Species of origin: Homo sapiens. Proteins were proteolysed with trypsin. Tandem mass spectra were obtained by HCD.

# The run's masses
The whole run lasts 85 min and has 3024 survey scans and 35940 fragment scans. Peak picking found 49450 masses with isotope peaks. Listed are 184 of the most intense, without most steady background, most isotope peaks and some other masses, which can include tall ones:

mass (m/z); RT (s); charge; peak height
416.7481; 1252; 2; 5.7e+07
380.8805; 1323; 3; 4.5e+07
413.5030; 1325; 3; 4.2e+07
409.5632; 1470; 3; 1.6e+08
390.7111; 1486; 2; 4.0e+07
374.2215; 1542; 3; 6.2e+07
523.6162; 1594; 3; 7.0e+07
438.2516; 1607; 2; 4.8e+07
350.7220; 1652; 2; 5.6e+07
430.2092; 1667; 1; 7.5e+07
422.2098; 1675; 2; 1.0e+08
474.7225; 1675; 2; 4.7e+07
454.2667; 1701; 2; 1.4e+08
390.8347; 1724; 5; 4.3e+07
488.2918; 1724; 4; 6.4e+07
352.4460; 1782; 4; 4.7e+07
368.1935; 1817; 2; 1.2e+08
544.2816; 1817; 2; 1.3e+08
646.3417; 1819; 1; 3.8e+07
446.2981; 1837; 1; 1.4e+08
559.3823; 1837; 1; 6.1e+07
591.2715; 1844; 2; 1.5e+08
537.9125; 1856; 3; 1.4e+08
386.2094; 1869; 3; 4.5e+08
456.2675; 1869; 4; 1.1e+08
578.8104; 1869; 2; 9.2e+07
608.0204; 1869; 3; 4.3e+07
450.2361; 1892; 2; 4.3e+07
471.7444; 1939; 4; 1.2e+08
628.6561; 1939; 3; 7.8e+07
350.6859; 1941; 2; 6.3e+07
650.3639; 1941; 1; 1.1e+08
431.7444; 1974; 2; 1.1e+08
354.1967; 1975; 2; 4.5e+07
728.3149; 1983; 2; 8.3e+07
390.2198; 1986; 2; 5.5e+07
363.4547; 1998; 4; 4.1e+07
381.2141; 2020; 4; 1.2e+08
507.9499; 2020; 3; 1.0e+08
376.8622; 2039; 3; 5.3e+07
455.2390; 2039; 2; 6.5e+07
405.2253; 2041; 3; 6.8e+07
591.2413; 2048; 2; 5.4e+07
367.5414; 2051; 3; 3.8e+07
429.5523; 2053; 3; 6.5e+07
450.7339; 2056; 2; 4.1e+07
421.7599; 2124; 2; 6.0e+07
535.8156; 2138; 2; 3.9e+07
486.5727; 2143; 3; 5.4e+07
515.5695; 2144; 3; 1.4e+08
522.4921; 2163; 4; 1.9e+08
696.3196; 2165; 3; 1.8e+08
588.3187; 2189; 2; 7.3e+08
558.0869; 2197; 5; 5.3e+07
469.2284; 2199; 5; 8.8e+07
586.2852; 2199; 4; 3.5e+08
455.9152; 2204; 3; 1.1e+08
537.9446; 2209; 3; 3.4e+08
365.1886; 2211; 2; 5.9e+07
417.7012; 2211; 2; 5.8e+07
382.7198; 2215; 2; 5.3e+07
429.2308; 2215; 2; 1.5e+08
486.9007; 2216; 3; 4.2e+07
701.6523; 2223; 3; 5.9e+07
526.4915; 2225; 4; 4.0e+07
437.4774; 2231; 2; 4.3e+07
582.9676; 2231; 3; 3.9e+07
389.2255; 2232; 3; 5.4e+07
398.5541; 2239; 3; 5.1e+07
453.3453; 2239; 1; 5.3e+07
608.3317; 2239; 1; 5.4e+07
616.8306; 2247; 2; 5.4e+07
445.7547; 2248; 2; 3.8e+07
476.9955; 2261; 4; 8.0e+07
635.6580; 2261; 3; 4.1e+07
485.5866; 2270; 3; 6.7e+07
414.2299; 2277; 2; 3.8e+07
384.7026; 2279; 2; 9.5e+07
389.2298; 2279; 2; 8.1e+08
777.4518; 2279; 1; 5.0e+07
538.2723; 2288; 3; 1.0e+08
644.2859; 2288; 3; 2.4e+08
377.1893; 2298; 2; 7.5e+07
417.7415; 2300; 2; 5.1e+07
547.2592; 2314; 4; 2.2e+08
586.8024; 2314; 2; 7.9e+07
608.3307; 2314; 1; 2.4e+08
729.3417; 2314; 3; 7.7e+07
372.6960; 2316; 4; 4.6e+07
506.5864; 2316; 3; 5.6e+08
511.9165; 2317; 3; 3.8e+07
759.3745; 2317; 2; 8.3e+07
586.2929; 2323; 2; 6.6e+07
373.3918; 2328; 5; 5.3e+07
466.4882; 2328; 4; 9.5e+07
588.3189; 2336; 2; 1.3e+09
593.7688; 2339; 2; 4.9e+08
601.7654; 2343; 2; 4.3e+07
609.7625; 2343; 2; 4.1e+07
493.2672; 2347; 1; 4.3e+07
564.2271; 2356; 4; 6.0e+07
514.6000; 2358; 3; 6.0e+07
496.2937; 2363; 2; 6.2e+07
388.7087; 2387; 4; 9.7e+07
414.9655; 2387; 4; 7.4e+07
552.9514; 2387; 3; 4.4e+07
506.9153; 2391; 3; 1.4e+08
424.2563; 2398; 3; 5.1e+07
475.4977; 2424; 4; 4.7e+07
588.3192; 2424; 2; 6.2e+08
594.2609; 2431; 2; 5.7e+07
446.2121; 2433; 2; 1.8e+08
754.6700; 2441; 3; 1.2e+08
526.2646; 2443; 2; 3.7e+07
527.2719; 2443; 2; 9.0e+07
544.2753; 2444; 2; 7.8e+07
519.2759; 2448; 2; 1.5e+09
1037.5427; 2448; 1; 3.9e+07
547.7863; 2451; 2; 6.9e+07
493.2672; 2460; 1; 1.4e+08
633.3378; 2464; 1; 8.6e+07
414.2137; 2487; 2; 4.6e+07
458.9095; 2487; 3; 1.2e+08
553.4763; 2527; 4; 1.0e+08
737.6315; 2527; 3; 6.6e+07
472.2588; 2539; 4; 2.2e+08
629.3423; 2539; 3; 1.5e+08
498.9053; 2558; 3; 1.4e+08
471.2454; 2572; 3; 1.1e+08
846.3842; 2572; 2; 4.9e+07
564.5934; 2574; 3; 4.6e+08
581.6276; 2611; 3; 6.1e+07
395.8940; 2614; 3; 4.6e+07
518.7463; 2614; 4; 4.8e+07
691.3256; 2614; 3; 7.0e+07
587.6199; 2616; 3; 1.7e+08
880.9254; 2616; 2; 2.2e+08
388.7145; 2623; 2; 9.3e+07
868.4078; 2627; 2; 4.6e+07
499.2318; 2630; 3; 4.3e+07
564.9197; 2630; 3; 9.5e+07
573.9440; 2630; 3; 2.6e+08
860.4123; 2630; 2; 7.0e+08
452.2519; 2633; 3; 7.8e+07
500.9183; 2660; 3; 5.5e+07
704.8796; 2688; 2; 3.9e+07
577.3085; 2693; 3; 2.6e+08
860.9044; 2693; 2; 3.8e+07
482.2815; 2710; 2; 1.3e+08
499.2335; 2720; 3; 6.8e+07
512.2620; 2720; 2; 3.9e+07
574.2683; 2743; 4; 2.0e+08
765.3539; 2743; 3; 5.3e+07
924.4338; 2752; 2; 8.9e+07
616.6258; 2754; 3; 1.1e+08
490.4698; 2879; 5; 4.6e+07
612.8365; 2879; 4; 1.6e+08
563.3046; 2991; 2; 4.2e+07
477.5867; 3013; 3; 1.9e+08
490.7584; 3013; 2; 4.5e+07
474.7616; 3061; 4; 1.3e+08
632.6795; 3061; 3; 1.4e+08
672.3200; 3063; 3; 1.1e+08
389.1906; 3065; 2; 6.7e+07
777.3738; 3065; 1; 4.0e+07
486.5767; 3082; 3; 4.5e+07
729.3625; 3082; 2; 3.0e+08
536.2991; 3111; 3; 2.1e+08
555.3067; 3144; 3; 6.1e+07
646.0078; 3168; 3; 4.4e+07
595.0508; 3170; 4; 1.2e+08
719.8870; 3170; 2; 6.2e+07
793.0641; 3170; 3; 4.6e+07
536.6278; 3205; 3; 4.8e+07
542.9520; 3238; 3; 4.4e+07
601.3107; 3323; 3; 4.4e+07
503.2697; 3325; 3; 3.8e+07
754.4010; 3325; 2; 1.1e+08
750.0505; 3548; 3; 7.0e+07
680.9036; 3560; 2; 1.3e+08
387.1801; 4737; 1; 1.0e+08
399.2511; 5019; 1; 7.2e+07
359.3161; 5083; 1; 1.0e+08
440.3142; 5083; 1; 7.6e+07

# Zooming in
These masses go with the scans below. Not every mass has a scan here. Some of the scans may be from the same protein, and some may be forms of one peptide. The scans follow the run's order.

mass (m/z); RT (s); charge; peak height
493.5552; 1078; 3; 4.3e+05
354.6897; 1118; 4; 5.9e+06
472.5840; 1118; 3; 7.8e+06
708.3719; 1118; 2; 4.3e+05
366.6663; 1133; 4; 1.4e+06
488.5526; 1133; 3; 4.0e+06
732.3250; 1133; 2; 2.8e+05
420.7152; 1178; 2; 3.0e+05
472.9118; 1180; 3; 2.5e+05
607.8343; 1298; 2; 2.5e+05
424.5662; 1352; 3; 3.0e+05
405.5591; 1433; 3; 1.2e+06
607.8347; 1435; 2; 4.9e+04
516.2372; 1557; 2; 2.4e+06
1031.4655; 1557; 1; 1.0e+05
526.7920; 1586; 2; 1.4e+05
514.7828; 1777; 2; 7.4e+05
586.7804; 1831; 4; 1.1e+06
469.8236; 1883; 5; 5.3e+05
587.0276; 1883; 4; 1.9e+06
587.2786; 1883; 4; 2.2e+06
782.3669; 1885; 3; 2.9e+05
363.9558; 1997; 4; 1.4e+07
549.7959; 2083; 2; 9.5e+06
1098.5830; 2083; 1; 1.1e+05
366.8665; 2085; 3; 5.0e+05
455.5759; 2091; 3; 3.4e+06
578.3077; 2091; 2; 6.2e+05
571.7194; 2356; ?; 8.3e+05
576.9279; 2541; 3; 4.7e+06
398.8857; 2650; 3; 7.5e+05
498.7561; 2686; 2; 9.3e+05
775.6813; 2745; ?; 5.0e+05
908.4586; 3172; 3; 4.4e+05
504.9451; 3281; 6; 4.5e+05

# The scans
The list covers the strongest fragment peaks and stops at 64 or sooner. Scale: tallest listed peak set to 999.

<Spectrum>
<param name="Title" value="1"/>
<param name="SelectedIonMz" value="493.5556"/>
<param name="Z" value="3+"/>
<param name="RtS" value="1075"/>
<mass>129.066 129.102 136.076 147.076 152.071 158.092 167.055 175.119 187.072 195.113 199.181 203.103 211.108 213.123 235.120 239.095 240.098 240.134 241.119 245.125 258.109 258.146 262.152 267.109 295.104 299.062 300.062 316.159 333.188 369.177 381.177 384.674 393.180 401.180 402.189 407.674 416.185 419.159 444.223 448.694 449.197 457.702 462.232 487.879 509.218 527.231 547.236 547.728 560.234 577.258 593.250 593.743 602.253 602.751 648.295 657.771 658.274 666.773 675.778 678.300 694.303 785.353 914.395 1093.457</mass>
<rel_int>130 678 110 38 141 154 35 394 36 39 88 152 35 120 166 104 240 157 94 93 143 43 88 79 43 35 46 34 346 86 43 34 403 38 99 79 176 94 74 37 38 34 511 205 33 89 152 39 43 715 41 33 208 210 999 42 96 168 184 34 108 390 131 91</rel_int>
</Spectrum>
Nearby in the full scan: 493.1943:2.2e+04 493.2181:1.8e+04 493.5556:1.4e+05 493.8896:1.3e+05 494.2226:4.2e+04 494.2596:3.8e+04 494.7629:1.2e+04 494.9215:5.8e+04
Fragment annotation: none
Suggested sequence: not identified

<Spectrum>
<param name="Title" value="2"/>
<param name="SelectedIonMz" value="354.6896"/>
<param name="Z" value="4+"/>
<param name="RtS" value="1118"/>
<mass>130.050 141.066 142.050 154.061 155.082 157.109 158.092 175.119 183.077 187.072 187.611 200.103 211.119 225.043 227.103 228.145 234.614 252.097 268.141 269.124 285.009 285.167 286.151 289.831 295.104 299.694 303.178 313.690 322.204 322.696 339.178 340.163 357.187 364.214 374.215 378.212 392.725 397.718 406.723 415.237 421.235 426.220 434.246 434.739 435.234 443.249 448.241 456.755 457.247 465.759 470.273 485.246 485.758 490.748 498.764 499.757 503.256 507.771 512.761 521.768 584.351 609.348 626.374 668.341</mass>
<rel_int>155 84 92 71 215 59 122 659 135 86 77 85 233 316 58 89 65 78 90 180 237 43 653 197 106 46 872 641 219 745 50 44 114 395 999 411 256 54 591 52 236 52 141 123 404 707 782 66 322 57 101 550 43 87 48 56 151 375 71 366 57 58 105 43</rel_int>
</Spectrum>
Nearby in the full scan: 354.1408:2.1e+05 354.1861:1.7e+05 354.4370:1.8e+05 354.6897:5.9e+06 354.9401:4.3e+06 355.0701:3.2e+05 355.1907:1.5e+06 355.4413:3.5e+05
Fragment annotation: 175.119 [y1+ +R], 303.178 [y2+ +Q], 374.215 [y3+ +A], 187.611 [y3++], 503.256 [y4+ +E], 228.145 [b2+ +AR], 470.273 [b4+ +LE], 626.374 [b5+ +R], 313.690 [b5++], 378.212 [b6++ +Q[Deamidated]], 406.723 [b7++ +G], 457.247 [b8++ +T], 521.768 [b9++ +E], 157.109 [y1-H2O+], 158.092 [y1-NH3+], 285.167 [y2-H2O+], 286.151 [y2-NH3+], 357.187 [y3-NH3+], 485.246 [y4-H2O+], 211.119 [b2-NH3+], 609.348 [b5-NH3+], 397.718 [b7-H2O++], 448.241 [b8-H2O++], 512.761 [b9-H2O++], 187.072 [int. Q[Deamidated]G], 200.103 [int. AQ]
Suggested sequence: ARLERQ[Deamidated]GTEAQR (98%)

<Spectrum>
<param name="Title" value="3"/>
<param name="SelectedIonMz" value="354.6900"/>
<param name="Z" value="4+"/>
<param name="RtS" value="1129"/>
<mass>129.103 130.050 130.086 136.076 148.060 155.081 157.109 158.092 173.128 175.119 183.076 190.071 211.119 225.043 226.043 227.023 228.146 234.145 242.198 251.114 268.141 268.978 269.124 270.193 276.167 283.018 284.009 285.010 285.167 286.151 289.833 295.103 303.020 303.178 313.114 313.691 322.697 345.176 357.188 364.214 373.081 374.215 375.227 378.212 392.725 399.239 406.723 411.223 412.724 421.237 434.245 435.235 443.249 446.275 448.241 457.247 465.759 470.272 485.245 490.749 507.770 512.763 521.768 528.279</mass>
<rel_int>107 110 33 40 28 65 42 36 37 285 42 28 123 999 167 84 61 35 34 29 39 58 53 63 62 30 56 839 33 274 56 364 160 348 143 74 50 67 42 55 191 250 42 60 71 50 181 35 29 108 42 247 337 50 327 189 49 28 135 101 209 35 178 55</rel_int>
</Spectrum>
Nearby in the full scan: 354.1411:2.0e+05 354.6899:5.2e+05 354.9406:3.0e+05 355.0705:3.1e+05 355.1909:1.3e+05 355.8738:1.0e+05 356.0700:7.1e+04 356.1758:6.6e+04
The same precursor as scan 2 and at about the same time. The peaks in common include scan 2's b5++, b6++, b7++, b8++, b9++, y1+, y2+ and y3+.
Fragment annotation: 175.119 [y1+ +R], 303.178 [y2+ +Q], 374.215 [y3+ +A], 228.146 [b2+ +AR], 470.272 [b4+ +LE], 313.691 [b5++ +R], 378.212 [b6++ +Q[Deamidated]], 406.723 [b7++ +G], 457.247 [b8++ +T], 521.768 [b9++ +E], 157.109 [y1-H2O+], 158.092 [y1-NH3+], 285.167 [y2-H2O+], 286.151 [y2-NH3+], 357.188 [y3-NH3+], 485.245 [y4-H2O+], 211.119 [b2-NH3+], 448.241 [b8-H2O++], 512.763 [b9-H2O++], 528.279 [int. LERQ[Deamidated]]
Suggested sequence: ARLERQ[Deamidated]GTEAQR (98%)

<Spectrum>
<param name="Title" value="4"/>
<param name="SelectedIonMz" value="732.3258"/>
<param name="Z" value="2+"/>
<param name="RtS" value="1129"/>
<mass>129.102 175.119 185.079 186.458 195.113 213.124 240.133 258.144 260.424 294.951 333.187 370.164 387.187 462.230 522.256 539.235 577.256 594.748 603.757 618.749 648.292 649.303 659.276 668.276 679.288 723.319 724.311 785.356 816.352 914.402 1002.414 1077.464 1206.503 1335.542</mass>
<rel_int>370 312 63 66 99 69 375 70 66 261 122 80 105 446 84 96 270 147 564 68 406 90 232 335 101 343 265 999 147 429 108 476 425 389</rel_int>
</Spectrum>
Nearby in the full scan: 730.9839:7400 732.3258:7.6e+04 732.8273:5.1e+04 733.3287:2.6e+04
Fragment annotation: 175.119 [y1+ +R], 333.187 [y3+ +AS], 462.230 [y4+ +E], 577.256 [y5+ +D], 648.292 [y6+ +A], 785.356 [y7+ +H], 914.402 [y8+ +E], 1077.464 [y9+ +Y], 539.235 [y9++], 1206.503 [y10+ +Q[Deamidated]], 603.757 [y10++], 1335.542 [y11+ +E], 668.276 [y11++], 258.144 [b2+ +KE], 387.187 [b3+ +Q[Deamidated]], 679.288 [b5+ +YE], 816.352 [b6+ +H], 1002.414 [b8+ +AD], 594.748 [y10-H2O++], 659.276 [y11-H2O++], 240.133 [b2-H2O+], 370.164 [b3-NH3+], 723.319 [precursor-H2O++]
Suggested sequence: KEQ[Deamidated]YEHADEASR (99%)

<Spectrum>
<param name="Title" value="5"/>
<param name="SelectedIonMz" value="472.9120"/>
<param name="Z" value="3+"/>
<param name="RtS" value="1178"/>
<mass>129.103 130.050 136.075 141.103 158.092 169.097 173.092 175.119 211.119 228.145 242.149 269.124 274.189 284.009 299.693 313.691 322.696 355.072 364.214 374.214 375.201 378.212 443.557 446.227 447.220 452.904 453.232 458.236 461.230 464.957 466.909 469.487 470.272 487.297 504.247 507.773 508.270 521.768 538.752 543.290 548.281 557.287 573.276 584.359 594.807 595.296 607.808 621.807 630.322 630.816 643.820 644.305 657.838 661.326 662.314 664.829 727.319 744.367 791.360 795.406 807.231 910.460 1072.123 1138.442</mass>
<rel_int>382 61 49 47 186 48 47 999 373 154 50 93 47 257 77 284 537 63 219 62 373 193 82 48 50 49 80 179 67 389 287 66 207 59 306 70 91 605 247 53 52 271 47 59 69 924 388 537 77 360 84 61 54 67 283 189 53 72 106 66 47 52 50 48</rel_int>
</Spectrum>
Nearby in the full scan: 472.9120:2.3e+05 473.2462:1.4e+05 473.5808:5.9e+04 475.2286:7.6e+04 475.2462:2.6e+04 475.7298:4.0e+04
Compared with scan 3, the neutral mass is about 0.98 Da heavier. Recurring here: that scan's b2+, b4+, b5++, b6++, b9++ and y1+. Shifted by that mass: that scan's y3+ to 375.201.
Fragment annotation: 175.119 [y1+ +R], 375.201 [y3+ +AQ[Deamidated]], 504.247 [y4+ +E], 662.314 [y6+ +GT], 791.360 [y7+ +Q[Deamidated]], 538.752 [y9++ +ER], 595.296 [y10++ +L], 228.145 [b2+ +AR], 470.272 [b4+ +LE], 313.691 [b5++ +R], 378.212 [b6++ +Q[Deamidated]], 521.768 [b9++ +GTE], 557.287 [b10++ +A], 621.807 [b11++ +Q[Deamidated]], 158.092 [y1-NH3+], 644.305 [y6-H2O+], 664.829 [y11-NH3++], 211.119 [b2-NH3+], 795.406 [b7-NH3+], 548.281 [b10-H2O++], 466.909 [precursor-H2O+++]
Suggested sequence: ARLERQ[Deamidated]GTEAQ[Deamidated]R (99%)

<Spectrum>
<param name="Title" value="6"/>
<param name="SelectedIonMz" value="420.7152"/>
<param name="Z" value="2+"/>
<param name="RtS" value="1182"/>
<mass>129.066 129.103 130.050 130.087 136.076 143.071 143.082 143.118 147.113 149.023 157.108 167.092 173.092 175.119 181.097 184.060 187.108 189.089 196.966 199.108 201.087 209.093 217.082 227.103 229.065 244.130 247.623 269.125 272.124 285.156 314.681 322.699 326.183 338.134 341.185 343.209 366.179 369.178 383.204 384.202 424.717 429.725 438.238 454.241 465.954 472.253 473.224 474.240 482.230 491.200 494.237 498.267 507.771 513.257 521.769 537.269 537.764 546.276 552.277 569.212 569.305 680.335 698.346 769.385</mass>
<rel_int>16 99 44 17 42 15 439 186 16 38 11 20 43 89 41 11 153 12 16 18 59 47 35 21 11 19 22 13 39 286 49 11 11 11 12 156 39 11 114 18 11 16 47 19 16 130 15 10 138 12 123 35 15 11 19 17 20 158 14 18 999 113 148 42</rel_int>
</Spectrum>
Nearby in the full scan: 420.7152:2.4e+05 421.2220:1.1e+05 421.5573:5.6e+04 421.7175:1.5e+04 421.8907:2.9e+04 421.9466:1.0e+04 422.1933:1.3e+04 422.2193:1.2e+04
Fragment annotation: 187.108 [y2+ +PA], 343.209 [y3+ +R], 472.253 [y4+ +E], 569.305 [y5+ +P], 285.156 [y5++], 698.346 [y6+ +E], 769.385 [y7+ +A], 143.082 [b2+ +AA], 272.124 [b3+ +E], 369.178 [b4+ +P], 326.183 [y3-NH3+], 454.241 [y4-H2O+], 552.277 [y5-NH3+], 680.335 [y6-H2O+], 244.130 [a3+], 173.092 [int. AE-CO], 199.108 [int. EP-CO], 201.087 [int. AE], 209.093 [int. EP-H2O], 227.103 [int. EP], 383.204 [int. PER]
Suggested sequence: AAEPERPA (99%)

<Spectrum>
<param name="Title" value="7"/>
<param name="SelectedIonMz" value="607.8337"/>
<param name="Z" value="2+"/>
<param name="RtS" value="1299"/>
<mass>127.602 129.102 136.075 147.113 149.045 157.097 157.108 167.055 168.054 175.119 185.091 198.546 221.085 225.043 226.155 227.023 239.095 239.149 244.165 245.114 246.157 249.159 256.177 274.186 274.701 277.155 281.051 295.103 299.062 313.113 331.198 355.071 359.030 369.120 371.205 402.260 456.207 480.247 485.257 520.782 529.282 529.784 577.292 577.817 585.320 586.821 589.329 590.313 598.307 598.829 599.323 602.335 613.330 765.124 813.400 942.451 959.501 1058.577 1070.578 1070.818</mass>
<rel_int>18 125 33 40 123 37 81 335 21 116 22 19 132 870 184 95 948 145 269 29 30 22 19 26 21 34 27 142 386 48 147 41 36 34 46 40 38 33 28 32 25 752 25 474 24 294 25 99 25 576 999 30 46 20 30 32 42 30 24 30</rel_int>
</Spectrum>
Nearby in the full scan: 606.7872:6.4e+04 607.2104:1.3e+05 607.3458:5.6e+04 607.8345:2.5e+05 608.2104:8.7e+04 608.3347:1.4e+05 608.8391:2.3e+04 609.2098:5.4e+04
Fragment annotation: 175.119 [y1+ +R], 246.157 [y2+ +A], 402.260 [y3+ +R], 602.335 [y5+ +AE], 959.501 [y8+ +DLE], 480.247 [y8++], 256.177 [b2+ +VR], 371.205 [b3+ +D], 613.330 [b5+ +LE], 813.400 [b7+ +AE], 485.257 [b8++ +R], 520.782 [b9++ +A], 157.108 [y1-H2O+], 585.320 [y5-NH3+], 942.451 [y8-NH3+], 239.149 [b2-NH3+], 598.829 [precursor-H2O++], 599.323 [precursor-NH3++]
Suggested sequence: VRDLEAERAR (98%)

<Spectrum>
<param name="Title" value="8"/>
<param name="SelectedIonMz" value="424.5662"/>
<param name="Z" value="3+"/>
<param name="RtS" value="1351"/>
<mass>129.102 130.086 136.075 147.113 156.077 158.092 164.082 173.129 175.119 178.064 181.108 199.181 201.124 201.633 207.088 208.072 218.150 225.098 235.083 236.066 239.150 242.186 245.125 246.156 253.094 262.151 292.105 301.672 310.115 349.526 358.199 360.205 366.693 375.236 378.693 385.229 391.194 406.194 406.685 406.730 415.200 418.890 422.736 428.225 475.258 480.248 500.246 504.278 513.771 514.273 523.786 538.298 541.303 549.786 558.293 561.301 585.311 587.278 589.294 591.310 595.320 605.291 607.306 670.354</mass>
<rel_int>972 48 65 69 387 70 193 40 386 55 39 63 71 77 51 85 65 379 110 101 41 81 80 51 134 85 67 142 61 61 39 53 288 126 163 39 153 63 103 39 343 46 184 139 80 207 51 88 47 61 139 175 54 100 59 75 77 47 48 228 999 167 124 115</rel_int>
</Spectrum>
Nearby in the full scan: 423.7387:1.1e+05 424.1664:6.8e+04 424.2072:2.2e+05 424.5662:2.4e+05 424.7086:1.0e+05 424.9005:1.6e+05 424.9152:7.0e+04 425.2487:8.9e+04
Fragment annotation: 175.119 [y1+ +R], 246.156 [y2+ +A], 201.633 [y3++ +R], 301.672 [y5++ +AE], 422.736 [y7++ +LE], 480.248 [y8++ +D], 558.293 [y9++ +R], 428.225 [b3+ +[Carbamidomethyl]-VRD], 541.303 [b4+ +L], 670.354 [b5+ +E], 513.771 [b8++ +AER], 158.092 [y1-NH3+], 385.229 [y3-NH3+], 514.273 [y4-NH3+], 585.311 [y5-NH3+], 549.786 [y9-NH3++], 262.151 [b4-H2O++], 129.102 [a1+], 418.890 [precursor-NH3+++]
Suggested sequence: [Carbamidomethyl]-VRDLEAERAR (50%) or VRD[Carbamidomethyl]LEAERAR (20%) or something unlisted (30%)
Too few site-determining ions to place the modification firmly.

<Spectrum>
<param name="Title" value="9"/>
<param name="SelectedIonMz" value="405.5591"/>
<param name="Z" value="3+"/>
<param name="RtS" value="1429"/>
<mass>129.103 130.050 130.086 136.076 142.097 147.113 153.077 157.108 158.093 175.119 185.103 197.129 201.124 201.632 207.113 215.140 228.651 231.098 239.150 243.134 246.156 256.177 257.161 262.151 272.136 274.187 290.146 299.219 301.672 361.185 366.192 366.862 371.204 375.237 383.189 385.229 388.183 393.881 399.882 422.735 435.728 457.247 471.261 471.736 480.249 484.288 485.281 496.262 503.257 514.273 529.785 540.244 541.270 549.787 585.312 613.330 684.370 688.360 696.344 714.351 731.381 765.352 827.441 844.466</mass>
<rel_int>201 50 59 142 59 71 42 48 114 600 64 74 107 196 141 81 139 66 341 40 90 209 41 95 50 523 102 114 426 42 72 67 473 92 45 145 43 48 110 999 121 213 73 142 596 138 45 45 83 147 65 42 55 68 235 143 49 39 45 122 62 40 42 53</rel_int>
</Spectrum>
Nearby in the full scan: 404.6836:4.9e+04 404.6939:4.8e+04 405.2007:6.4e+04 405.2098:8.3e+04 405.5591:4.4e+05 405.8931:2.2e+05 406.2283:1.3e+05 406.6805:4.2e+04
Same neutral mass as scan 7, at another charge, but 2 min later. Recurring here: that scan's b2+, b3+, b5+, y1+, y2+ and y8++.
Fragment annotation: 175.119 [y1+ +R], 246.156 [y2+ +A], 201.632 [y3++ +R], 301.672 [y5++ +AE], 731.381 [y6+ +E], 366.192 [y6++], 844.466 [y7+ +L], 422.735 [y7++], 480.249 [y8++ +D], 256.177 [b2+ +VR], 371.204 [b3+ +D], 484.288 [b4+ +L], 613.330 [b5+ +E], 684.370 [b6+ +A], 157.108 [y1-H2O+], 158.093 [y1-NH3+], 385.229 [y3-NH3+], 514.273 [y4-NH3+], 585.312 [y5-NH3+], 714.351 [y6-NH3+], 827.441 [y7-NH3+], 471.736 [y8-NH3++], 549.787 [y9-NH3++], 239.150 [b2-NH3+], 399.882 [precursor-NH3+++], 215.140 [int. LE-CO], 243.134 [int. LE], 272.136 [int. RD]
Suggested sequence: VRDLEAERAR (99%)

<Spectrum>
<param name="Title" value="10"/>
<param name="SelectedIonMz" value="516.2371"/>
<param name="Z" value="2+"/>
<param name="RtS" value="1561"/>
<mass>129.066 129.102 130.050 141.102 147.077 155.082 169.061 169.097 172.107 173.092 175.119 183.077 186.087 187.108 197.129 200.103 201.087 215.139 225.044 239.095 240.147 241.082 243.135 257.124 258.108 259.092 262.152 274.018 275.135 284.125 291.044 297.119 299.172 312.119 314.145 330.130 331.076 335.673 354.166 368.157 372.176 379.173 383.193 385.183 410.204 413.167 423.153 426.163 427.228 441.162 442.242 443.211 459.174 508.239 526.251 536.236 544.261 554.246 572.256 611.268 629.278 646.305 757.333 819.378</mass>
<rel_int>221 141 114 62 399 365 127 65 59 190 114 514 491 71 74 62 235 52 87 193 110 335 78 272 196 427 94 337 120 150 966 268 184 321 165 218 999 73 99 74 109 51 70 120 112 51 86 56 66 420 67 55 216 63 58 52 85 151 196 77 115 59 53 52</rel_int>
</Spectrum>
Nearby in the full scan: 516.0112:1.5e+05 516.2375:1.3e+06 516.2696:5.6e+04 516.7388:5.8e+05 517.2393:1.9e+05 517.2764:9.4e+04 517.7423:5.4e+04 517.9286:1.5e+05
Fragment annotation: 147.077 [y2+ +AG], 275.135 [y3+ +Q], 201.087 [b2+ +EA], 330.130 [b3+ +E], 459.174 [b4+ +E], 572.256 [b5+ +L], 629.278 [b6+ +G], 757.333 [b7+ +Q], 129.066 [y2-H2O+], 257.124 [y3-H2O+], 258.108 [y3-NH3+], 385.183 [y4-H2O+], 183.077 [b2-H2O+], 312.119 [b3-H2O+], 441.162 [b4-H2O+], 554.246 [b5-H2O+], 611.268 [b6-H2O+], 173.092 [a2+], 544.261 [a5+], 299.172 [int. LGQ], 314.145 [int. GQQ], 354.166 [int. EEL-H2O], 372.176 [int. EEL], 427.228 [int. LGQQ], 443.211 [int. AEEL]
Suggested sequence: EAEELGQQAG (99%)

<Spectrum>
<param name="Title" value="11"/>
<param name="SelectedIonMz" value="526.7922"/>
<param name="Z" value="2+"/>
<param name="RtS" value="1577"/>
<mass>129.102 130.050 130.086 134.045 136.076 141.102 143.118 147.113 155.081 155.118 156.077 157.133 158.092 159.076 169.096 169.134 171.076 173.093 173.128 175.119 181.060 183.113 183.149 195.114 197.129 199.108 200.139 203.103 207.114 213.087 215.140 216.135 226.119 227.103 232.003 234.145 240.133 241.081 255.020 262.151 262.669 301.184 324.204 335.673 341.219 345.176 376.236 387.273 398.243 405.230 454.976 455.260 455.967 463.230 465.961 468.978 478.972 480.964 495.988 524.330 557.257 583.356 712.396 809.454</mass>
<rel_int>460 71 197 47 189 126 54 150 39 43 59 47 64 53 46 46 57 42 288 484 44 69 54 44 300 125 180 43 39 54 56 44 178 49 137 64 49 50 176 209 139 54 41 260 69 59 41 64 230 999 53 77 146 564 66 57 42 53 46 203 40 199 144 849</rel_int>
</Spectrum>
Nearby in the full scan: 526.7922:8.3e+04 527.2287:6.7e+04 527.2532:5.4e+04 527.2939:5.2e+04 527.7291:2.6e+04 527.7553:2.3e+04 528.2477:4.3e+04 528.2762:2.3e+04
Fragment annotation: none
Suggested sequence: no reliable match

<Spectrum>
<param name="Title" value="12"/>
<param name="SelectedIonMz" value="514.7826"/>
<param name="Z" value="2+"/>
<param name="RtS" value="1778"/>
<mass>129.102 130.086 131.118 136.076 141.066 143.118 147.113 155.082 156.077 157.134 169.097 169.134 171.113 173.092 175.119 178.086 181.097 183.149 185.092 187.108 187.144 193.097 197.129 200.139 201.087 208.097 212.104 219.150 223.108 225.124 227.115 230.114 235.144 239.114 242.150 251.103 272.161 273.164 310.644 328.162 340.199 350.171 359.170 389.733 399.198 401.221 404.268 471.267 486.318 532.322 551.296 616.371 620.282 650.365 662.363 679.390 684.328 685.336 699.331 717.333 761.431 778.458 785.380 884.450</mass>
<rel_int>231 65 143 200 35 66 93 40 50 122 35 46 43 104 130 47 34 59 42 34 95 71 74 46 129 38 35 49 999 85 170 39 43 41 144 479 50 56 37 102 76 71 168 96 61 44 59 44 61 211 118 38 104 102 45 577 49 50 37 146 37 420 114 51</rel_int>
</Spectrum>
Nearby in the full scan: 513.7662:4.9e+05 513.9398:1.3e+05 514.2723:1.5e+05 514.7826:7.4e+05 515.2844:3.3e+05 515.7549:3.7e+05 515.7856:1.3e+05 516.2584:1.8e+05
Fragment annotation: 147.113 [y1+ +K], 532.322 [y4+ +QTR], 679.390 [y5+ +F], 340.199 [y5++], 778.458 [y6+ +V], 389.733 [y6++], 471.267 [y7++ +Y], 251.103 [b2+ +SY], 350.171 [b3+ +V], 129.102 [y1-H2O+], 130.086 [y1-NH3+], 662.363 [y5-NH3+], 761.431 [y6-NH3+], 223.108 [a2+], 212.104 [int. QT-H2O], 230.114 [int. QT], 136.076 [imm(Y)]
Suggested sequence: SYVFQTRK (99%)

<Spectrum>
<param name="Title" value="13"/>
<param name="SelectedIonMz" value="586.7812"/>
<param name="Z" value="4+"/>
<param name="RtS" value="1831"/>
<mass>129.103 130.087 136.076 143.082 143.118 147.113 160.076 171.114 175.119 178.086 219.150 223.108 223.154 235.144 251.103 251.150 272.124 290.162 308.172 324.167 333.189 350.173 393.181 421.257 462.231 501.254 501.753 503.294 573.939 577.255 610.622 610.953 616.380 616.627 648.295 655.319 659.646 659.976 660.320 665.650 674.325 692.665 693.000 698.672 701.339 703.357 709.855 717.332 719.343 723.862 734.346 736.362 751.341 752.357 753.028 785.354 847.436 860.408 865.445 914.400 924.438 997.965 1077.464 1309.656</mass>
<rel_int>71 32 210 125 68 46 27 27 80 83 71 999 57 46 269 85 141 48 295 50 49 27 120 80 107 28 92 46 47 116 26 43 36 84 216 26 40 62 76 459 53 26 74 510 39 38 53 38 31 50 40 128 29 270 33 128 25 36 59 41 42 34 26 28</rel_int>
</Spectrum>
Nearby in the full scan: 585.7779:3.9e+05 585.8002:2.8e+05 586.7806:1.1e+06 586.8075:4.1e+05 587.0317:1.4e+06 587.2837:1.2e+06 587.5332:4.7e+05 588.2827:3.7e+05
Against scan 12, the neutral mass is about 1315.55 Da heavier. Shared peaks include scan 12's b2+ and b3+. Shifted by that mass, divided by the ion's charge: scan 12's y5++ to 997.965 (y16++ here).
Fragment annotation: 175.119 [y1+ +R], 333.189 [y3+ +AS], 462.231 [y4+ +E], 577.255 [y5+ +D], 648.295 [y6+ +A], 785.354 [y7+ +H], 393.181 [y7++], 914.400 [y8+ +E], 1077.464 [y9+ +Y], 860.408 [y14++], 573.939 [y14+++], 924.438 [y15++ +Q], 616.627 [y15+++], 997.965 [y16++ +F], 665.650 [y16+++], 698.672 [y17+++ +V], 753.028 [y18+++ +Y], 251.103 [b2+ +SY], 350.173 [b3+ +V], 223.108 [a2+], 136.076 [imm(Y)]
Suggested sequence: SYVFQTRKEQYEHADEASR (99%)

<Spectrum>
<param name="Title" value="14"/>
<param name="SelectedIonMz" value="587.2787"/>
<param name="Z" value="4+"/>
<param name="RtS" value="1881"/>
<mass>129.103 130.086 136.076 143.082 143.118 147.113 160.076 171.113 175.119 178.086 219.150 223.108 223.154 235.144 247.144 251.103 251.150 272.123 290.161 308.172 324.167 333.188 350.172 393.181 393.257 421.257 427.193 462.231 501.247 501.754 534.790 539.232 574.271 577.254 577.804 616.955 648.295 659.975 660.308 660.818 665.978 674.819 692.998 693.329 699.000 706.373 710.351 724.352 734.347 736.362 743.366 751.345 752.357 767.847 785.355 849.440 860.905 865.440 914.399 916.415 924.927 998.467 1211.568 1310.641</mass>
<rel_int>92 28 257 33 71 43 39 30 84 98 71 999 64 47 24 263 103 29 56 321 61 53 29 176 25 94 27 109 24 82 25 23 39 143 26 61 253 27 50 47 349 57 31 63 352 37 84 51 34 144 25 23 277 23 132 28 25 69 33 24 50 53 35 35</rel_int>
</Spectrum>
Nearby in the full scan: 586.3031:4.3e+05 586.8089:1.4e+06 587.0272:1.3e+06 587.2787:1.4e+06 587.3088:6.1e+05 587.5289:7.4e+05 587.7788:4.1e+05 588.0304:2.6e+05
Fragment annotation: 175.119 [y1+ +R], 333.188 [y3+ +AS], 462.231 [y4+ +E], 577.254 [y5+ +D], 648.295 [y6+ +A], 785.355 [y7+ +H], 393.181 [y7++], 914.399 [y8+ +E], 539.232 [y9++ +Y], 860.905 [y14++], 574.271 [y14+++], 924.927 [y15++ +Q], 616.955 [y15+++], 998.467 [y16++ +F], 665.978 [y16+++], 699.000 [y17+++ +V], 251.103 [b2+ +SY], 350.172 [b3+ +V], 916.415 [y15-NH3++], 223.108 [a2+], 219.150 [int. VF-CO], 247.144 [int. VF], 136.076 [imm(Y)]
Suggested sequence: SYVFQTRKEQ[Deamidated]YEHADEASR at M+1 (65%) or SYVFQ[Deamidated]TRKEQYEHADEASR at M+1 (25%)

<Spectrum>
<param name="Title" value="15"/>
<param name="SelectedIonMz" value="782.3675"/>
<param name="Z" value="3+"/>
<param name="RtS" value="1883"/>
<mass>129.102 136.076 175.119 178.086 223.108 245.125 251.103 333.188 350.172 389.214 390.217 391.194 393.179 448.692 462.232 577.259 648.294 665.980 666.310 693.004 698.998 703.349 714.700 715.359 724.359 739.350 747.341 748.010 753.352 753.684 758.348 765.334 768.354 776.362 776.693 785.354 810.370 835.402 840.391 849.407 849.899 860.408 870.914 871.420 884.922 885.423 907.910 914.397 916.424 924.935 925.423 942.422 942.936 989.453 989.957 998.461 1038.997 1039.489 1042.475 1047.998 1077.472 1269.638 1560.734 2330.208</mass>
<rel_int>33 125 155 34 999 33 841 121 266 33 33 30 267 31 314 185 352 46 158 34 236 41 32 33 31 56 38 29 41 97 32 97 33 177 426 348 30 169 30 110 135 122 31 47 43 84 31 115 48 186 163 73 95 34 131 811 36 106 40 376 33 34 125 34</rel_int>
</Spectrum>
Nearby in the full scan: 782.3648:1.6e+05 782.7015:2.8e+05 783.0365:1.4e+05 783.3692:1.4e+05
Against scan 13, the neutral mass is about 0.98 Da heavier. Recurring here: scan 13's y4+, y5+, y6+, y7+, y7++, y8+, y9+ and y14++. Shifted by that mass, divided by the ion's charge: scan 13's y15++ to 924.935, y16++ to 998.461, y16+++ to 665.980, y17+++ to 698.998, y18+++ to 753.352.
Fragment annotation: 175.119 [y1+ +R], 333.188 [y3+ +AS], 462.232 [y4+ +E], 577.259 [y5+ +D], 648.294 [y6+ +A], 785.354 [y7+ +H], 393.179 [y7++], 914.397 [y8+ +E], 1077.472 [y9+ +Y], 860.408 [y14++], 924.935 [y15++ +Q[Deamidated]], 998.461 [y16++ +F], 665.980 [y16+++], 1047.998 [y17++ +V], 698.998 [y17+++], 753.352 [y18+++ +Y], 251.103 [b2+ +SY], 350.172 [b3+ +V], 1560.734 [b12+], 849.407 [b13++ +H], 884.922 [b14++ +A], 942.422 [b15++ +D], 1042.475 [b17++ +EA], 245.125 [y2-NH3+], 448.692 [y8-H2O++], 916.424 [y15-NH3++], 989.453 [y16-H2O++], 989.957 [y16-NH3++], 1038.997 [y17-H2O++], 1039.489 [y17-NH3++], 840.391 [b13-H2O++], 223.108 [a2+], 776.362 [precursor-H2O+++], 776.693 [precursor-NH3+++], 136.076 [imm(Y)], 753.684 [y18+++ M+1], 885.423 [b14++ M+1]
Suggested sequence: SYVFQ[Deamidated]TRKEQYEHADEASR (85%) or SYVFQTRKEQ[Deamidated]YEHADEASR (15%)
Too few site-determining ions to place the modification firmly.

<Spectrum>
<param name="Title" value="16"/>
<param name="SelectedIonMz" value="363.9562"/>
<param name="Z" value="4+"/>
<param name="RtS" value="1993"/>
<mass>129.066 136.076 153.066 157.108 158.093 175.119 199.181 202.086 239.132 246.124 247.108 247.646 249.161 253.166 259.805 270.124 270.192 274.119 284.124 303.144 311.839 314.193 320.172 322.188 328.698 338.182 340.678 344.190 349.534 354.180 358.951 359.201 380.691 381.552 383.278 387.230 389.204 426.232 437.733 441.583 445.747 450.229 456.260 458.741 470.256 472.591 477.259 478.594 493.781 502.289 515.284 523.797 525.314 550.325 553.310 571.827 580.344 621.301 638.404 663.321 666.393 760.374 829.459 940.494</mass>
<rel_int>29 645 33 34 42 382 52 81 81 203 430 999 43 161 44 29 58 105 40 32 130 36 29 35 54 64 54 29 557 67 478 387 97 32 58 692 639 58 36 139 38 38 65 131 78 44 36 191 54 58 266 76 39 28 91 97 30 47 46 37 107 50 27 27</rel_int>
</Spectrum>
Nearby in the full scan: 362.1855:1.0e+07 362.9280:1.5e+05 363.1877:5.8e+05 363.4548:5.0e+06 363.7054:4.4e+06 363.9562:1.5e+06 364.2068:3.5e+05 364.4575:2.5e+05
Fragment annotation: 175.119 [y1+ +R], 322.188 [y2+ +F], 340.678 [b7++], 389.204 [b8++ +P], 445.747 [b9++ +L], 502.289 [b10++ +L], 158.093 [y1-NH3+]
Suggested sequence: SPAHSISPLLQFR (95%)

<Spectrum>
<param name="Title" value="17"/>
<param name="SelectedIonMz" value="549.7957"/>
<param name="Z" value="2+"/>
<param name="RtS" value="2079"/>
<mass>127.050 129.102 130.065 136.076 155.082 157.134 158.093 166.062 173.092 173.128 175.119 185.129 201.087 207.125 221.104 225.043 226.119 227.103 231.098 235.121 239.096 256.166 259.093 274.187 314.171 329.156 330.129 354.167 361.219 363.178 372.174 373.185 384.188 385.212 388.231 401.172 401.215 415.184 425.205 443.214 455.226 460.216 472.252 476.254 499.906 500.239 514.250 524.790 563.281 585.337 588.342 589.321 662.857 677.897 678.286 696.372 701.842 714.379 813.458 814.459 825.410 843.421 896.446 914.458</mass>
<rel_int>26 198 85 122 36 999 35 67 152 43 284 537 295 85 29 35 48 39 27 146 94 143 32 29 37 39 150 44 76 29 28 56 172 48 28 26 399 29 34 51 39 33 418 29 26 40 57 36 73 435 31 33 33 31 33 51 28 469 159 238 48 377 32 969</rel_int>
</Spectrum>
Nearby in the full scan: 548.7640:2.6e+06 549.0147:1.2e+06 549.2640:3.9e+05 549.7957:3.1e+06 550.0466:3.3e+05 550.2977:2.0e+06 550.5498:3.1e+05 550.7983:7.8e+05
Fragment annotation: 175.119 [y1+ +R], 401.215 [y3+ +PE], 472.252 [y4+ +A], 585.337 [y5+ +L], 714.379 [y6+ +E], 843.421 [y7+ +E], 914.458 [y8+ +A], 185.129 [b2+ +AI], 256.166 [b3+ +A], 385.212 [b4+ +E], 514.250 [b5+ +E], 158.093 [y1-NH3+], 384.188 [y3-NH3+], 455.226 [y4-NH3+], 696.372 [y6-H2O+], 825.410 [y7-H2O+], 896.446 [y8-H2O+], 157.134 [a2+], 173.092 [int. AE-CO], 201.087 [int. AE], 227.103 [int. PE], 231.098 [int. EE-CO], 259.093 [int. EE], 314.171 [int. IAE], 330.129 [int. AEE], 443.214 [int. IAEE]
Suggested sequence: AIAEELAPER (99%)

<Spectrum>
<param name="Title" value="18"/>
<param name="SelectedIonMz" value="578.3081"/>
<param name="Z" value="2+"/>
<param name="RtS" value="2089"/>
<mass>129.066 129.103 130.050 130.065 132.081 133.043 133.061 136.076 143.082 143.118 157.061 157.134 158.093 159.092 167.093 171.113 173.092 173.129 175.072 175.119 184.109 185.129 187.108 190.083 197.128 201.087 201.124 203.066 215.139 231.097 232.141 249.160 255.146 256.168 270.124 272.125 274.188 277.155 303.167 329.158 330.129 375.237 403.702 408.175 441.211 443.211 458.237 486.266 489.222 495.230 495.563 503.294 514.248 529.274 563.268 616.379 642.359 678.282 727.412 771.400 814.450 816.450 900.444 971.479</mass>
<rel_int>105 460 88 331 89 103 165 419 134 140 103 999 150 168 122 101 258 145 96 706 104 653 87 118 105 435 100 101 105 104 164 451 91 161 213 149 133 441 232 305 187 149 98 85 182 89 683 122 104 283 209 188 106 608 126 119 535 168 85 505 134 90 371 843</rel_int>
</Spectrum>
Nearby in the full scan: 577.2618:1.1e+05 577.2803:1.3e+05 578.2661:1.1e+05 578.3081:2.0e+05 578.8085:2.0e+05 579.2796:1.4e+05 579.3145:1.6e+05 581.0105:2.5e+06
Against scan 17, the neutral mass is about 57.02 Da heavier. Shared peaks include scan 17's b2+, b3+, b5+ and y1+. Shifted by that mass: scan 17's y3+ to 458.237, y4+ to 529.274, y5+ to 642.359, y6+ to 771.400, y7+ to 900.444.
Fragment annotation: 175.119 [y1+ +R], 458.237 [y3+ +PE[Carbamidomethyl]], 529.274 [y4+ +A], 642.359 [y5+ +L], 771.400 [y6+ +E], 900.444 [y7+ +E], 971.479 [y8+ +A], 185.129 [b2+ +AI], 256.168 [b3+ +A], 514.248 [b5+ +EE], 158.093 [y1-NH3+], 441.211 [y3-NH3+], 157.134 [a2+], 173.092 [int. AE-CO], 201.087 [int. AE], 330.129 [int. AEE], 443.211 [int. IAEE]
Suggested sequence: AIAEELAPE[Carbamidomethyl]R (75%) or something unlisted (25%)

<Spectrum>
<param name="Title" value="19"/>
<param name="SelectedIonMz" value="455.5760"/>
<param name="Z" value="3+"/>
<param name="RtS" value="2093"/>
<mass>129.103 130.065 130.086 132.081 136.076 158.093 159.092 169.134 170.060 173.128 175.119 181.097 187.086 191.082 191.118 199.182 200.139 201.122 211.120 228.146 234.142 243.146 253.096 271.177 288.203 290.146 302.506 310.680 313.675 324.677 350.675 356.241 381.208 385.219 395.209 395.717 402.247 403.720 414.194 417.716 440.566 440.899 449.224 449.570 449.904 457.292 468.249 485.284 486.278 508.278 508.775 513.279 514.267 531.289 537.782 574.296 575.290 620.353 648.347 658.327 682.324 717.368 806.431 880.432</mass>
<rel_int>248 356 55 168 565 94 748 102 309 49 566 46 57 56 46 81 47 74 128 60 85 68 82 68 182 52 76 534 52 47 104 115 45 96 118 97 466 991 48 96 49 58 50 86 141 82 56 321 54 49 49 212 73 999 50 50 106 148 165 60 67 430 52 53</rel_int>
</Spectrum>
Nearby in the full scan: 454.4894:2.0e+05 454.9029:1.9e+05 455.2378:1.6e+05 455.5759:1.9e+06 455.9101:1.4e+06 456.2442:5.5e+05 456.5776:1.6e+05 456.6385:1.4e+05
Fragment annotation: 175.119 [y1+ +R], 288.203 [y2+ +L], 402.247 [y3+ +N], 531.289 [y4+ +E], 717.368 [y5+ +W], 880.432 [y6+ +Y], 228.146 [b2+ +AR], 356.241 [b3+ +K], 485.284 [b4+ +E], 243.146 [b4++], 648.347 [b5+ +Y], 324.677 [b5++], 417.716 [b6++ +W], 158.093 [y1-NH3+], 271.177 [y2-NH3+], 385.219 [y3-NH3+], 513.279 [y4-H2O+], 514.267 [y4-NH3+], 350.675 [y5-NH3++], 211.120 [b2-NH3+], 234.142 [b4-H2O++], 457.292 [a4+], 620.353 [a5+], 449.570 [precursor-H2O+++], 136.076 [imm(Y)], 159.092 [imm(W)], 449.904 [precursor-H2O+++ M+1]
Suggested sequence: ARKEYWENLR (99%)

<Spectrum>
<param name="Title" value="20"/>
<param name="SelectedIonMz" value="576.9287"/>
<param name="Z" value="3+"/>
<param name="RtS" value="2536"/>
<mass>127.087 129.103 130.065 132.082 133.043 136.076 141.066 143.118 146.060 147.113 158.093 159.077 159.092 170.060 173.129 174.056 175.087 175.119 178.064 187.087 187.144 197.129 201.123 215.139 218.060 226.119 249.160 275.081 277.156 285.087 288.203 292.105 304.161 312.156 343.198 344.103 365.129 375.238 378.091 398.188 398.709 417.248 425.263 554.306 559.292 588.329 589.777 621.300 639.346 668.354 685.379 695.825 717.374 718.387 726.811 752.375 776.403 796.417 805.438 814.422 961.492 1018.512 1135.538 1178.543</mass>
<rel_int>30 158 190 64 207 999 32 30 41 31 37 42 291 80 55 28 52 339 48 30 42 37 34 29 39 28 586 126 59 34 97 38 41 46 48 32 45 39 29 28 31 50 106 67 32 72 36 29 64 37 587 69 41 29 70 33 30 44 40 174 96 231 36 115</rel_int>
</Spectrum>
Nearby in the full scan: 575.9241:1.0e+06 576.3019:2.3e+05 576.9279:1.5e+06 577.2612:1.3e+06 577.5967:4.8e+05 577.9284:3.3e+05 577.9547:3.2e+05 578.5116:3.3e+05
Fragment annotation: 175.119 [y1+ +R], 288.203 [y2+ +I], 425.263 [y3+ +H], 588.329 [y4+ +Y], 685.379 [y5+ +P], 814.422 [y6+ +E], 961.492 [y7+ +F], 1018.512 [y8+ +G], 1178.543 [y9+ +C[Carbamidomethyl]], 589.777 [y9++], 726.811 [y12++ +GGC[Carbamidomethyl]], 277.156 [b2+ +YI], 158.093 [y1-NH3+], 668.354 [y5-NH3+], 796.417 [y6-H2O+], 398.709 [y6-H2O++], 249.160 [a2+], 218.060 [int. GC[Carbamidomethyl]], 275.081 [int. GGC[Carbamidomethyl]], 365.129 [int. C[Carbamidomethyl]GF], 378.091 [int. GC[Carbamidomethyl]C[Carbamidomethyl]], 133.043 [imm(C(cam))], 136.076 [imm(Y)]
Suggested sequence: YIGGC[Carbamidomethyl]C[Carbamidomethyl]GFEPYHIR (99%)

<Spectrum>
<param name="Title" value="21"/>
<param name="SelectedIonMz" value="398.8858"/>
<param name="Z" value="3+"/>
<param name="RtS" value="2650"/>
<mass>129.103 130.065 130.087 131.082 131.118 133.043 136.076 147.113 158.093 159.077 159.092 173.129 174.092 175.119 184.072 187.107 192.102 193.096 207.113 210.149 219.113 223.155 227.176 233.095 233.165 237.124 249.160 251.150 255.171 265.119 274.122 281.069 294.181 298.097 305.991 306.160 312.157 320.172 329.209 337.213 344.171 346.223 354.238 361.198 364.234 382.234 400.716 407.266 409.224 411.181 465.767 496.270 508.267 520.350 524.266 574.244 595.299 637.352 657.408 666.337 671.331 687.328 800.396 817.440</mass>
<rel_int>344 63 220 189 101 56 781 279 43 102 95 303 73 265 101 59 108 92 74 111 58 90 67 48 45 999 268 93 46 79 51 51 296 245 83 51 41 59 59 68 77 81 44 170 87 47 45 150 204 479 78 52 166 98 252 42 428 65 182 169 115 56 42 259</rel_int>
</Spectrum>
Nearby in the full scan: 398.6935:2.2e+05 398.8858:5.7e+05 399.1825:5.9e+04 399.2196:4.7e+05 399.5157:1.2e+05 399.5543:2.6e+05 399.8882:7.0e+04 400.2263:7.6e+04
Fragment annotation: 147.113 [y1+ +K], 294.181 [y2+ +F], 407.266 [y3+ +I], 520.350 [y4+ +I], 657.408 [y5+ +H], 329.209 [y5++], 817.440 [y6+ +C[Carbamidomethyl]], 409.224 [y6++], 465.767 [y7++ +I], 265.119 [b2+ +TY], 129.103 [y1-H2O+], 130.087 [y1-NH3+], 237.124 [a2+], 364.234 [int. HII], 411.181 [int. IC[Carbamidomethyl]H], 524.266 [int. IC[Carbamidomethyl]HI], 574.244 [int. YIC[Carbamidomethyl]H], 133.043 [imm(C(cam))], 136.076 [imm(Y)]
Suggested sequence: TYIC[Carbamidomethyl]HIIFK (99%)

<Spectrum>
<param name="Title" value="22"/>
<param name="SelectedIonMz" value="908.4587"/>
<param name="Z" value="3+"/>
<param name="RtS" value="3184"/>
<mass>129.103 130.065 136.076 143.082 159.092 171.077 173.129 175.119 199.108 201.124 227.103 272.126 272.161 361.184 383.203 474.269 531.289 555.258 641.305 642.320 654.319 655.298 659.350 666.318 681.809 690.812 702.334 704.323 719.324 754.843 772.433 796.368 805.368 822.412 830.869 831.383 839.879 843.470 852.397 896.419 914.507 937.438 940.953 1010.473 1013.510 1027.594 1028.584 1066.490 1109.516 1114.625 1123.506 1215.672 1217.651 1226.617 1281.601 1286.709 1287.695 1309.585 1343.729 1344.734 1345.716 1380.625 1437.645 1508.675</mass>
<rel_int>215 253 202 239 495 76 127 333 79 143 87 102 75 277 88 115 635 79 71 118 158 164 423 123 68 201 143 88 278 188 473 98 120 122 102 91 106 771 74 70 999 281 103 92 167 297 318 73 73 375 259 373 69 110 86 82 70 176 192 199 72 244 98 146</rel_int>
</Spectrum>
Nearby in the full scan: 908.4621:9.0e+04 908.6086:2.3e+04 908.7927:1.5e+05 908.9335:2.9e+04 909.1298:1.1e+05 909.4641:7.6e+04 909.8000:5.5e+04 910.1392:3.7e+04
Against scan 6, the neutral mass is about 1882.94 Da heavier. The peaks in common include scan 6's b2+ and b3+. Shifted by that mass, divided by the ion's charge: scan 6's y5++ to 1226.617 (y24++ here).
Fragment annotation: 175.119 [y1+ +R], 361.184 [y3+ +GE], 474.269 [y4+ +L], 531.289 [y5+ +G], 659.350 [y6+ +Q], 772.433 [y7+ +L], 843.470 [y8+ +A], 914.507 [y9+ +A], 1027.594 [y10+ +L], 1114.625 [y11+ +S], 1215.672 [y12+ +T], 1286.709 [y13+ +A], 1343.729 [y14+ +G], 1226.617 [y24++], 143.082 [b2+ +AA], 272.126 [b3+ +E], 654.319 [b6+ +PER], 822.412 [b8+ +PA], 937.438 [b9+ +D], 1066.490 [b10+ +E], 1123.506 [b11+ +G], 1309.585 [b12+ +W], 655.298 [b12++], 1380.625 [b13+ +A], 690.812 [b13++], 1437.645 [b14+ +G], 719.324 [b14++], 1508.675 [b15+ +A], 754.843 [b15++], 805.368 [b16++ +T], 940.953 [b19++ +SLA], 642.320 [y6-NH3+], 681.809 [b13-H2O++], 796.368 [b16-H2O++], 839.879 [b17-H2O++], 896.419 [b18-H2O++], 173.129 [int. SL-CO], 199.108 [int. EP-CO], 201.124 [int. SL], 227.103 [int. EP], 272.161 [int. SLA], 383.203 [int. PER], 666.318 [int. PERPAD], 159.092 [imm(W)], 1344.734 [y14+ M+1]
Suggested sequence: AAEPERPADEGWAGATSLAALQGLGER (99%)

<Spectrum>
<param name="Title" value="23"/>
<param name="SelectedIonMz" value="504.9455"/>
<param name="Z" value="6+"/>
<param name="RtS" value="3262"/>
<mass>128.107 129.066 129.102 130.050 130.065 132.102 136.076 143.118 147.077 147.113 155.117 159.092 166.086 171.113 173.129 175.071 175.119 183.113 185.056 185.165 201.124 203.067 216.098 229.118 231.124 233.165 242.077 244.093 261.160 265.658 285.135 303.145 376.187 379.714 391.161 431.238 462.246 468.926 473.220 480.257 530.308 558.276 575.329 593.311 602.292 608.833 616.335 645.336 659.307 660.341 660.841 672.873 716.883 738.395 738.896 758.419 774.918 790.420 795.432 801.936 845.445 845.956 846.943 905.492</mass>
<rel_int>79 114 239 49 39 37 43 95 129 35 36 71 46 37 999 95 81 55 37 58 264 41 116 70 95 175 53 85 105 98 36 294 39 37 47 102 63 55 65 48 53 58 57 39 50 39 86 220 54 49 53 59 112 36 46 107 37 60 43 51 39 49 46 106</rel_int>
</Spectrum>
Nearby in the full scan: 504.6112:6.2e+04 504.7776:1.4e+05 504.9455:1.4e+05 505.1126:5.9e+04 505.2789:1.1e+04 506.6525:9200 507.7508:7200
Fragment annotation: none
Suggested sequence: unidentified

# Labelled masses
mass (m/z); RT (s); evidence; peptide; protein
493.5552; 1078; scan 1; unlabelled; -
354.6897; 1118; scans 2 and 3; ARLERQ[Deamidated]GTEAQR; BFSP1
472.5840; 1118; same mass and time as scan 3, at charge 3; ARLERQ[Deamidated]GTEAQR; BFSP1
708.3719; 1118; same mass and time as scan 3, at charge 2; ARLERQ[Deamidated]GTEAQR; BFSP1
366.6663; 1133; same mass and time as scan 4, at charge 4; KEQ[Deamidated]YEHADEASR; BFSP1
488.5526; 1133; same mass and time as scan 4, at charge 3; KEQ[Deamidated]YEHADEASR; BFSP1
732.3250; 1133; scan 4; KEQ[Deamidated]YEHADEASR; BFSP1
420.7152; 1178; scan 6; AAEPERPA; BFSP1
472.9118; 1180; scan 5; ARLERQ[Deamidated]GTEAQ[Deamidated]R; BFSP1
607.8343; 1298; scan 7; VRDLEAERAR; BFSP1
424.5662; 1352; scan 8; [Carbamidomethyl]-VRDLEAERAR (only a guess); BFSP1, if the peptide is right
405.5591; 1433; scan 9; VRDLEAERAR; BFSP1
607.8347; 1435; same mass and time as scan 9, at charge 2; VRDLEAERAR; BFSP1
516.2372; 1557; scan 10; EAEELGQQAG; GJA8
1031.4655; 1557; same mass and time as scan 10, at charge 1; EAEELGQQAG; GJA8
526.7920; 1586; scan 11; unlabelled; -
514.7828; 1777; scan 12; SYVFQTRK; BFSP1
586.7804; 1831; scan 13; SYVFQTRKEQYEHADEASR; BFSP1
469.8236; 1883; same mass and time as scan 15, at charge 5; SYVFQ[Deamidated]TRKEQYEHADEASR (site uncertain); BFSP1
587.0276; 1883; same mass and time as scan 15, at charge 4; SYVFQ[Deamidated]TRKEQYEHADEASR (site uncertain); BFSP1
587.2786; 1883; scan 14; SYVFQTRKEQ[Deamidated]YEHADEASR at M+1 (uncertain); BFSP1
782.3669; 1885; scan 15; SYVFQ[Deamidated]TRKEQYEHADEASR (site uncertain); BFSP1
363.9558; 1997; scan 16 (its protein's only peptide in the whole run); SPAHSISPLLQFR; FER1L6-AS2 (rests on one peptide)
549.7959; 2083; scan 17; AIAEELAPER; BHMT (or a close relative)
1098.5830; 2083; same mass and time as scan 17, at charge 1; AIAEELAPER; BHMT (or a close relative)
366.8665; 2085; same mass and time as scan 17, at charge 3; AIAEELAPER; BHMT (or a close relative)
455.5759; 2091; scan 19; ARKEYWENLR; BHMT
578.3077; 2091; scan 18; AIAEELAPE[Carbamidomethyl]R (uncertain); BHMT (or a close relative), if the peptide is right
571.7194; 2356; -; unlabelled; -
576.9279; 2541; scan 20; YIGGC[Carbamidomethyl]C[Carbamidomethyl]GFEPYHIR; BHMT (or a close relative)
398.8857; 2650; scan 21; TYIC[Carbamidomethyl]HIIFK; GJA8
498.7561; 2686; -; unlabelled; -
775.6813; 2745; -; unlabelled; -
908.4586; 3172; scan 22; AAEPERPADEGWAGATSLAALQGLGER; BFSP1
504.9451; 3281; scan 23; unlabelled; -

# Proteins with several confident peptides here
- Scans 2, 3, 4, 5, 6, 7, 9, 12, 13, 14, 15 and 22: 7 peptides of Filensin (BFSP1, Q12934). These scans cover residues 5-50 and 99-118 of its 665 residues. Scan 8 may belong here too.
- Scans 10 and 21: 2 peptides of Gap junction alpha-8 protein (GJA8, P48165). These scans cover residues 110-119 and 150-158 of its 433 residues.
- Scans 17, 19 and 20: 3 peptides of Betaine--homocysteine S-methyltransferase 1 (BHMT, Q93088). These scans cover residues 295-318 and 347-356 of its 406 residues. 2 of the peptides could also come from a close relative. Scan 18 may belong here too.